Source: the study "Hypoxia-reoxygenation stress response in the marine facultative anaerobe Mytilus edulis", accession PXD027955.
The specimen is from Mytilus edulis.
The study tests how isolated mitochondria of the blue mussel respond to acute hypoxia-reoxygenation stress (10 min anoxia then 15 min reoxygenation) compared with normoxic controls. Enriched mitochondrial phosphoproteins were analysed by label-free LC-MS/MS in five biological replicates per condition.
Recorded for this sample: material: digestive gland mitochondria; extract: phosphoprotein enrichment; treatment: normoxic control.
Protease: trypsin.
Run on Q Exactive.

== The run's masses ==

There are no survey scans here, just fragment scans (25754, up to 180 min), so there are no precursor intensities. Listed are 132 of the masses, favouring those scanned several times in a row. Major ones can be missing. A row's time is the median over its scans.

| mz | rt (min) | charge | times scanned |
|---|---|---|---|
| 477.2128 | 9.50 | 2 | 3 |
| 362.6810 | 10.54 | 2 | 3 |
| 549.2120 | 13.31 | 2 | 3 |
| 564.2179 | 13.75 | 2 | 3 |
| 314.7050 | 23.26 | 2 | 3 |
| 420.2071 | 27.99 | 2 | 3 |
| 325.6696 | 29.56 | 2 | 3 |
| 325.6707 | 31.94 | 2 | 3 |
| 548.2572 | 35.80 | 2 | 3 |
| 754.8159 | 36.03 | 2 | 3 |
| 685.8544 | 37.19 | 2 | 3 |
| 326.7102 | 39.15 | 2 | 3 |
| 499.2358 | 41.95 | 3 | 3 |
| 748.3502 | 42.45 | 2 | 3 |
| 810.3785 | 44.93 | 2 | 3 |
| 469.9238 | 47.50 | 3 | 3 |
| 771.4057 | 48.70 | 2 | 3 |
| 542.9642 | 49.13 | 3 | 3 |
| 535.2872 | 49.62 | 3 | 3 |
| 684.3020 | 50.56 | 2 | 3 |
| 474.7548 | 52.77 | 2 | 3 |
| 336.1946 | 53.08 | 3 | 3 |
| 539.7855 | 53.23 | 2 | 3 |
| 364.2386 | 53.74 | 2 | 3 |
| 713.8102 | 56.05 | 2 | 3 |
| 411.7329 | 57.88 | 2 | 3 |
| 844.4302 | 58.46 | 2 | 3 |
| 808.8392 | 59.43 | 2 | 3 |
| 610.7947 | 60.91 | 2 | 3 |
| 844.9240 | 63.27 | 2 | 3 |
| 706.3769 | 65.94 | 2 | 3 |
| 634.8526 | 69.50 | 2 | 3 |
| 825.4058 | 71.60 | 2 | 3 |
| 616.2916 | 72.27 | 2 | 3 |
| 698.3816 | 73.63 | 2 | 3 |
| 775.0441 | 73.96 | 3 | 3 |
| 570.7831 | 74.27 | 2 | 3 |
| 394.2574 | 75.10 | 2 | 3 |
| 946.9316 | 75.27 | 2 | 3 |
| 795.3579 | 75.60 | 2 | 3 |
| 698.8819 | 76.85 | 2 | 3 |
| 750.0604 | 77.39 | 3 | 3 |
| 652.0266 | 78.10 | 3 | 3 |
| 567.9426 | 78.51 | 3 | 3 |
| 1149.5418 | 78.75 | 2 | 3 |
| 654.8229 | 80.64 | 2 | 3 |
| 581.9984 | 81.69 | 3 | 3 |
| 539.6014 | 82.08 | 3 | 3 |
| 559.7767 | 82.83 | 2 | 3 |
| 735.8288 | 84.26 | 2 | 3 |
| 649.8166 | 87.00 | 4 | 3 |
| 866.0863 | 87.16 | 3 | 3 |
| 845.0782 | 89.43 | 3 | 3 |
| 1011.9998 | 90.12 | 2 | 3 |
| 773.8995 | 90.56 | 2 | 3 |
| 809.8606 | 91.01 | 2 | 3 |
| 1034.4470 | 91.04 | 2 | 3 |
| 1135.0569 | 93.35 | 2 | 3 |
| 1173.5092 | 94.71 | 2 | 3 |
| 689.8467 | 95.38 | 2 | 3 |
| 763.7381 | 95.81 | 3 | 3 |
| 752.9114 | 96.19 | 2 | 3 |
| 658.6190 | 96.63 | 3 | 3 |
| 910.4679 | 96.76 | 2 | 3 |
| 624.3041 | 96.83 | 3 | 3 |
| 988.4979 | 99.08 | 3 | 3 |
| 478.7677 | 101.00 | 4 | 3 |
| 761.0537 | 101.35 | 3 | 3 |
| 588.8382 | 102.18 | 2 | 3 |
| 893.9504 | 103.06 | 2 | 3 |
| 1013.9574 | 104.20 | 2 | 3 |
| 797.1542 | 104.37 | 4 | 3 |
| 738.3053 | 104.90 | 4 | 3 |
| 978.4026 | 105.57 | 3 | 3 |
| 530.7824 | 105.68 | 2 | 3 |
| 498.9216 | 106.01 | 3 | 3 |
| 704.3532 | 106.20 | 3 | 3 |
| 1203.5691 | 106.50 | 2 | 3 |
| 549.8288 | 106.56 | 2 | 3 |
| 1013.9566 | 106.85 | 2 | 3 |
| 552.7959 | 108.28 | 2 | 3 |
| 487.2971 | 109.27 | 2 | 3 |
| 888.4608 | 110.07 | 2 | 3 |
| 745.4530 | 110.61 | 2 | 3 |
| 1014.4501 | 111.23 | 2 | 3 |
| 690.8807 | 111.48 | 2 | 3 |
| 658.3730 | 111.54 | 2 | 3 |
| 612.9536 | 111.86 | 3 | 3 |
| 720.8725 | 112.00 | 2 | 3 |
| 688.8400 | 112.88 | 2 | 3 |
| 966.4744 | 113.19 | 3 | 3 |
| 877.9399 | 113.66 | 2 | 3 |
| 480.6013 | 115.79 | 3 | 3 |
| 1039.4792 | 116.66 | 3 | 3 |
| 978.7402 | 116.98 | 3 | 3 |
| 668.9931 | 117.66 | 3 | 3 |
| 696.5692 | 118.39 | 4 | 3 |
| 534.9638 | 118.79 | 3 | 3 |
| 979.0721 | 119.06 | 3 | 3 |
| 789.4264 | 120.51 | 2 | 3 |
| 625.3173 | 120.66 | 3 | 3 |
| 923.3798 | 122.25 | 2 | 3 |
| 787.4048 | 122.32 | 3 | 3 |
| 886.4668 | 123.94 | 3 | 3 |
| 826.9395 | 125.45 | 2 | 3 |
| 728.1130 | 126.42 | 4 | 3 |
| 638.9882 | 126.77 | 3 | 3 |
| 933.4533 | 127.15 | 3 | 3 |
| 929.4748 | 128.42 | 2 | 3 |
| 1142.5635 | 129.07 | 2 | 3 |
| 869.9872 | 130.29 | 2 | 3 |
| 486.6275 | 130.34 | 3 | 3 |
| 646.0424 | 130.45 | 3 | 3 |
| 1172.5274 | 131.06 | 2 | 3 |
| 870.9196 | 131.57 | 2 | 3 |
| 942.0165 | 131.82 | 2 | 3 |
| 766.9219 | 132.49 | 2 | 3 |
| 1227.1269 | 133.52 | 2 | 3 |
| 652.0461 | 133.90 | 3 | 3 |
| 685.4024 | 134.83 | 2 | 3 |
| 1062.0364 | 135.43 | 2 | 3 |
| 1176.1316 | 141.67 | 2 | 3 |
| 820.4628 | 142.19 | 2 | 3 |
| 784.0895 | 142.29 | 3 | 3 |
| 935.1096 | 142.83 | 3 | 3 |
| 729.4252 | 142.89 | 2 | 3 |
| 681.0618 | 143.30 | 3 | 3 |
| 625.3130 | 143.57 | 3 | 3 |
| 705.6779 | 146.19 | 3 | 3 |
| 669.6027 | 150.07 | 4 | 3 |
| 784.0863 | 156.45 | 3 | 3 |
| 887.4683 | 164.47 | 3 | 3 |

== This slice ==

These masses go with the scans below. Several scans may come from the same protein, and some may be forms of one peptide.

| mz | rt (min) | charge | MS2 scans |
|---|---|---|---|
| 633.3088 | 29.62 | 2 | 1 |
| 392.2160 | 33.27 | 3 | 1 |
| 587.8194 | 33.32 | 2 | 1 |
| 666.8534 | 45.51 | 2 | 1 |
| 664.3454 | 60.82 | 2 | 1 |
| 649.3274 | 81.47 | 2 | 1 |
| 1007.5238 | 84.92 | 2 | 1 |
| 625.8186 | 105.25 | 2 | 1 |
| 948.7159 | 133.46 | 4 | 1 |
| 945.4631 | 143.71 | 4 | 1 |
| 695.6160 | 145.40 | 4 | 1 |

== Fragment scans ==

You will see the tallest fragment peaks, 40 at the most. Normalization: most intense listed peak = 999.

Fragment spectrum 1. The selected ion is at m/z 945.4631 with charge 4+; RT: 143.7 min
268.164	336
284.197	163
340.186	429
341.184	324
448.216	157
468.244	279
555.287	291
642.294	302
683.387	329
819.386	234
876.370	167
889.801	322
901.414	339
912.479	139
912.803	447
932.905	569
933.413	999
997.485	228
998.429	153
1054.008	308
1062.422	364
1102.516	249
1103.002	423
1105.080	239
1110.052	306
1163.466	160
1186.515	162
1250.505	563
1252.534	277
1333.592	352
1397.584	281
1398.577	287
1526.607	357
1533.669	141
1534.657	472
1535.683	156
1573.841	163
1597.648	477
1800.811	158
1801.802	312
ID: LGLFSQ(deam)MIKPSIWAPELPAVAEFSTGESM(ox)GHSADR isolated at M+2
Confidence: medium
Not ruled out: LGLFSQMIKPSIWAPELPAVAEFSTGESM(ox)GHSADR isolated at M+3, very low
Either deamidation, or the instrument picked a heavier isotope.
From: acetyl-CoA C-acyltransferase (MEDL_21777, A0A8S3RL88)
Ions assigned (best match): 448.22: y4+ | 642.29: y6+ | 876.37: y8+ | 1062.42: y10+ | 1163.47: y11+ | 1250.51: y12+ | 1397.58: y13+ | 1526.61: y14+ | 1597.65: y15+ | 932.91: y18++ | 1102.52: y21++ | 284.20: b3+ | 1573.84: b14+ | 998.43: y10-CH4SO+ | 1800.81: y18-CH4SO+ | 268.16: int. PAV | 340.19: int. PEL | 468.24: int. PAVAE | 933.41: y18++ isotope | 1398.58: y13+ isotope | 1801.80: y18-CH4SO+ isotope

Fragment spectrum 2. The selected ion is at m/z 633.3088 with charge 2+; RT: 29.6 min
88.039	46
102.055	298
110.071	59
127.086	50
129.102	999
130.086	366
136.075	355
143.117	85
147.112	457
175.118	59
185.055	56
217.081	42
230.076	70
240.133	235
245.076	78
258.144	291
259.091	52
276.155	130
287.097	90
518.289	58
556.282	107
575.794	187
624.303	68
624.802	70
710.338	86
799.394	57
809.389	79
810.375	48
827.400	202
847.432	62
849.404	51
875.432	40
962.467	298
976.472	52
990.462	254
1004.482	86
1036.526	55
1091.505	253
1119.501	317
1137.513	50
ID: DNGIRPSSYEK
Confidence: high
From: acetyl-CoA C-acyltransferase (MEDL_21777, A0A8S3RL88)
Ions assigned: 147.11: y1+ | 276.16: y2+ | 710.34: y6+ | 575.79: y10++ | 230.08: b2+ | 287.10: b3+ | 556.28: b5+ | 827.40: b8+ | 990.46: b9+ | 1119.50: b10+ | 129.10: y1-H2O+ | 130.09: y1-NH3+ | 258.14: y2-H2O+ | 849.40: y7-NH3+ | 809.39: b8-H2O+ | 810.38: b8-NH3+ | 88.04: a1+ | 962.47: a9+ | 1091.51: a10+ | 624.30: precursor-H2O++ | 102.06: immonium E | 136.08: immonium Y | 624.80: precursor-H2O++ isotope

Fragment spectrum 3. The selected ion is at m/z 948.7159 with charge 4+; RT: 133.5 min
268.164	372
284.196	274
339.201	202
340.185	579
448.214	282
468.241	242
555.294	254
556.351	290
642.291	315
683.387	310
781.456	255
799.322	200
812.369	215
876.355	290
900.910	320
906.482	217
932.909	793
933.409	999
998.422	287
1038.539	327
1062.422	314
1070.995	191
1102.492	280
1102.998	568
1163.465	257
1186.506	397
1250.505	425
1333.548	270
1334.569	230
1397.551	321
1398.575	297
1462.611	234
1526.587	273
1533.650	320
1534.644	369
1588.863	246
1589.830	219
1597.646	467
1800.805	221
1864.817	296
ID: LGLFSQM(ox)IKPSIWAPELPAVAEFSTGESM(ox)GHSADR
Confidence: fairly high
From: acetyl-CoA C-acyltransferase (MEDL_21777, A0A8S3RL88)
Ions assigned: 448.21: y4+ | 642.29: y6+ | 876.36: y8+ | 1062.42: y10+ | 1163.47: y11+ | 1250.51: y12+ | 1397.55: y13+ | 1597.65: y15+ | 799.32: y15++ | 1864.82: y18+ | 932.91: y18++ | 1102.49: y21++ | 284.20: b3+ | 906.48: b8+ | 1588.86: b14+ | 998.42: y10-CH4SO+ | 1186.51: y12-CH4SO+ | 1462.61: y14-CH4SO+ | 1533.65: y15-CH4SO+ | 1800.81: y18-CH4SO+ | 900.91: y18-CH4SO++ | 268.16: int. PAV | 339.20: int. PAVA | 340.19: int. PEL | 468.24: int. PAVAE | 555.29: int. PSIWA | 933.41: y18++ isotope | 1103.00: y21++ isotope | 1534.64: y15-CH4SO+ isotope

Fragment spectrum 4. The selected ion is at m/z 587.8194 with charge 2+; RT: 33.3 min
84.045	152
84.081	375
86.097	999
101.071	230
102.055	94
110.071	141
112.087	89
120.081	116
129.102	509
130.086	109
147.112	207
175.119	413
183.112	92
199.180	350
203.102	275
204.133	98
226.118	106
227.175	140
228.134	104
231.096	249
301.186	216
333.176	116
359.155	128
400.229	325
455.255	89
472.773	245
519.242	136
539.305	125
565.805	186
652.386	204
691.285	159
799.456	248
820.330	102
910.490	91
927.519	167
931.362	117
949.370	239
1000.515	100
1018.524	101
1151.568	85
ID: TEQFLRPQR
Confidence: high
From: Coatomer subunit beta' (MEDL_13517, A0A8S3QQF2)
Ions assigned: 175.12: y1+ | 400.23: y3+ | 472.77: y7++ | 231.10: b2+ | 359.16: b3+ | 1000.52: b8+ | 539.31: y4-NH3+ | 652.39: y5-NH3+ | 799.46: y6-NH3+ | 927.52: y7-NH3+ | 203.10: a2+ | 226.12: int. PQ | 84.05: immonium E-H2O | 86.10: immonium L/I | 101.07: immonium Q | 102.06: immonium E | 112.09: immonium R-NH3 | 120.08: immonium F

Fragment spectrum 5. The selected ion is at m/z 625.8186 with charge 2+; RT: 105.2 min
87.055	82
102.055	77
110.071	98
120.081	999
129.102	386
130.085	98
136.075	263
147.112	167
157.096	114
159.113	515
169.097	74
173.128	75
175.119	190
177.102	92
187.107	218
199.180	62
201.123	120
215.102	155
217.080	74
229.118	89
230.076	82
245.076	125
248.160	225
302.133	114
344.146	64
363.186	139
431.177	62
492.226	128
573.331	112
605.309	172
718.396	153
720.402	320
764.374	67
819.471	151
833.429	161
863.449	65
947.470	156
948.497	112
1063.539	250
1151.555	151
ID: VGFNDLLEDTK
Confidence: high
From: Letm1 RBD domain-containing protein (MEDL_48394, A0A8S3TZA9)
Ions assigned: 147.11: y1+ | 248.16: y2+ | 363.19: y3+ | 492.23: y4+ | 605.31: y5+ | 718.40: y6+ | 833.43: y7+ | 947.47: y8+ | 1151.56: y10+ | 157.10: b2+ | 130.09: y1-NH3+ | 129.10: a2+ | 201.12: int. DL-CO | 217.08: int. DT | 229.12: int. DL | 230.08: int. ND | 245.08: int. ED | 87.06: immonium N | 102.06: immonium E | 120.08: immonium F

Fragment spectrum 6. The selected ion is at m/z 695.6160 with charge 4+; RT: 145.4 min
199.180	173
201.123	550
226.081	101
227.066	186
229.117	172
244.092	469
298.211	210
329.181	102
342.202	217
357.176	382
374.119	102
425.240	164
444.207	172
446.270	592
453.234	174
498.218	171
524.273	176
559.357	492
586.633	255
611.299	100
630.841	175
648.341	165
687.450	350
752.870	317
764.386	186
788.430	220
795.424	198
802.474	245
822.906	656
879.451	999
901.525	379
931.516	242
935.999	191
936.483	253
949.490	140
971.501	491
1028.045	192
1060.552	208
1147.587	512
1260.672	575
ID: unknown

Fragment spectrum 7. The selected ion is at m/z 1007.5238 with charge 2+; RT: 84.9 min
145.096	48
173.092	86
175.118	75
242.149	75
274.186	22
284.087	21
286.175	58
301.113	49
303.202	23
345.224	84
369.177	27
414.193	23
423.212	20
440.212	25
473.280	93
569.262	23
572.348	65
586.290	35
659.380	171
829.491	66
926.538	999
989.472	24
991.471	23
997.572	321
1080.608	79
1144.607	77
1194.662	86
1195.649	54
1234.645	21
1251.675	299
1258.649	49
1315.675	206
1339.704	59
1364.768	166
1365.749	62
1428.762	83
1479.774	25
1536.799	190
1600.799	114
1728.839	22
ID: TALQGDLGNM(ox)APGLSVQAVR
Confidence: high
From: ERLIN (MEDL_40611, A0A8S3T2U0)
Ions assigned: 175.12: y1+ | 274.19: y2+ | 345.22: y3+ | 473.28: y4+ | 572.35: y5+ | 659.38: y6+ | 829.49: y8+ | 926.54: y9+ | 997.57: y10+ | 1144.61: y11+ | 1258.65: y12+ | 1315.68: y13+ | 1428.76: y14+ | 1600.80: y16+ | 173.09: b2+ | 286.18: b3+ | 1080.61: y11-CH4SO+ | 1251.68: y13-CH4SO+ | 1536.80: y16-CH4SO+ | 569.26: b6-NH3+ | 145.10: a2+ | 242.15: int. LQ | 301.11: int. QGD

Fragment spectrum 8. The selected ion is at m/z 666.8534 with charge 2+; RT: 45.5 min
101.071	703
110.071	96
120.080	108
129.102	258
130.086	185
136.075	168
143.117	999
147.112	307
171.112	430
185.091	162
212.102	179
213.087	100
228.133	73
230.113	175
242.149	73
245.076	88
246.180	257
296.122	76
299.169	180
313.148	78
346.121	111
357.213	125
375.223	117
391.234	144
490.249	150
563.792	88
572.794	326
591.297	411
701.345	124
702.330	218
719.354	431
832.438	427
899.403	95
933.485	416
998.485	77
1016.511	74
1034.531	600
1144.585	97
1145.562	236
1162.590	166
ID: AVQTTLQTDEVK
Confidence: high
From: ERLIN (MEDL_40611, A0A8S3T2U0)
Ions assigned: 147.11: y1+ | 246.18: y2+ | 375.22: y3+ | 490.25: y4+ | 591.30: y5+ | 719.35: y6+ | 832.44: y7+ | 933.49: y8+ | 1034.53: y9+ | 1162.59: y10+ | 171.11: b2+ | 299.17: b3+ | 129.10: y1-H2O+ | 130.09: y1-NH3+ | 357.21: y3-H2O+ | 701.35: y6-H2O+ | 702.33: y6-NH3+ | 1144.59: y10-H2O+ | 1145.56: y10-NH3+ | 572.79: y10-H2O++ | 143.12: a2+ | 212.10: int. QT-H2O | 228.13: int. VQ | 230.11: int. QT | 242.15: int. LQ | 245.08: int. DE | 346.12: int. TDE | 101.07: immonium Q

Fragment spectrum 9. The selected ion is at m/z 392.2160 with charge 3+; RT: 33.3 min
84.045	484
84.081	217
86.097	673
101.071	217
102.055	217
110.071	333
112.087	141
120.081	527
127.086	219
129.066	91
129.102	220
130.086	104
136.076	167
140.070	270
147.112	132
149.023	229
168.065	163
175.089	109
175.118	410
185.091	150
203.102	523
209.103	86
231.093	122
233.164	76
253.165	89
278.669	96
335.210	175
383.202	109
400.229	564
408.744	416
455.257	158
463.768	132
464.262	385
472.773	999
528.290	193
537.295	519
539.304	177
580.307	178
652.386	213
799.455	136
The same neutral mass as scan 4, at another charge and at about the same time. Shared peaks include scan 4's y1+, y3+ and y7++.
ID: TEQFLRPQR
Confidence: high
From: Coatomer subunit beta' (MEDL_13517, A0A8S3QQF2)
Ions assigned: 175.12: y1+ | 400.23: y3+ | 278.67: y4++ | 335.21: y5++ | 408.74: y6++ | 472.77: y7++ | 537.30: y8++ | 383.20: y3-NH3+ | 539.30: y4-NH3+ | 652.39: y5-NH3+ | 799.46: y6-NH3+ | 464.26: y7-NH3++ | 528.29: y8-H2O++ | 203.10: a2+ | 84.05: immonium E-H2O | 86.10: immonium L/I | 101.07: immonium Q | 102.06: immonium E | 112.09: immonium R-NH3 | 120.08: immonium F

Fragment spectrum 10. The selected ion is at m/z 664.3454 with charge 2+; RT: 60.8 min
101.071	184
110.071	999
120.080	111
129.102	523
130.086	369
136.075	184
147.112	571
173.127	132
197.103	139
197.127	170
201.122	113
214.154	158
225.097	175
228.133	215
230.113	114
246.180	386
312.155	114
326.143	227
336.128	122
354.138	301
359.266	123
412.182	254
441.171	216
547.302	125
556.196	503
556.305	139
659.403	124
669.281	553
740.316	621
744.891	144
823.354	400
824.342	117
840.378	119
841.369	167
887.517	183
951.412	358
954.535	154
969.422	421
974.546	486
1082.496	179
ID: no peptide assigned

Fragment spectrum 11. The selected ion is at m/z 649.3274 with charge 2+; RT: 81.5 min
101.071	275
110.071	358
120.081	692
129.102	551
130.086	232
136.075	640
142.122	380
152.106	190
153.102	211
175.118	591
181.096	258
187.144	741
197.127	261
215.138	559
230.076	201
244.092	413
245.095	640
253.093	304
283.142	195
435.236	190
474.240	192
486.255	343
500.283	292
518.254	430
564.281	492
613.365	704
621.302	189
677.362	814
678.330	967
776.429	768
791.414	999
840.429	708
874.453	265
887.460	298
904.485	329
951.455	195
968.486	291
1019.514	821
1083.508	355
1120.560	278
ID: LTDQYLEM(ox)LR
Confidence: high
From: ERLIN (MEDL_40611, A0A8S3T2U0)
Ions assigned: 175.12: y1+ | 435.24: y3+ | 564.28: y4+ | 677.36: y5+ | 840.43: y6+ | 968.49: y7+ | 1083.51: y8+ | 215.14: b2+ | 500.28: y4-CH4SO+ | 613.37: y5-CH4SO+ | 776.43: y6-CH4SO+ | 904.49: y7-CH4SO+ | 951.46: y7-NH3+ | 1019.51: y8-CH4SO+ | 1120.56: y9-CH4SO+ | 197.13: b2-H2O+ | 187.14: a2+ | 101.07: immonium Q | 136.08: immonium Y

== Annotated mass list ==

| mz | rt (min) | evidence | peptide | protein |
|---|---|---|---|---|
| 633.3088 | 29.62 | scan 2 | DNGIRPSSYEK | acetyl-CoA C-acyltransferase (A0A8S3RL88) |
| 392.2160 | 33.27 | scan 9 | TEQFLRPQR | Coatomer subunit beta' (A0A8S3QQF2) |
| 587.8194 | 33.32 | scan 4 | TEQFLRPQR | Coatomer subunit beta' (A0A8S3QQF2) |
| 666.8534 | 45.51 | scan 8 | AVQTTLQTDEVK | ERLIN (A0A8S3T2U0) |
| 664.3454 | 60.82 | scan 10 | unknown | - |
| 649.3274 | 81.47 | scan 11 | LTDQYLEM(ox)LR | ERLIN (A0A8S3T2U0) |
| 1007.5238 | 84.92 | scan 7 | TALQGDLGNM(ox)APGLSVQAVR | ERLIN (A0A8S3T2U0) |
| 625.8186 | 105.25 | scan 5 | VGFNDLLEDTK | Letm1 RBD domain-containing protein (A0A8S3TZA9) |
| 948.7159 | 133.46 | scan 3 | LGLFSQM(ox)IKPSIWAPELPAVAEFSTGESM(ox)GHSADR | acetyl-CoA C-acyltransferase (A0A8S3RL88) |
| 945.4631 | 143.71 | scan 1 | LGLFSQ(deam)MIKPSIWAPELPAVAEFSTGESM(ox)GHSADR isolated at M+2 (uncertain) | acetyl-CoA C-acyltransferase (A0A8S3RL88) |
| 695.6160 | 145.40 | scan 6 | unknown | - |

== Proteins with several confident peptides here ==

- Scans 1, 2 and 3: 2 peptides of acetyl-CoA C-acyltransferase (MEDL_21777, A0A8S3RL88). These scans cover residues 191-225 and 275-285 of its 446 residues.
- Scans 7, 8 and 11: 3 peptides of ERLIN (MEDL_40611, A0A8S3T2U0). These scans cover residues 43-54, 132-151 and 258-267 of its 311 residues.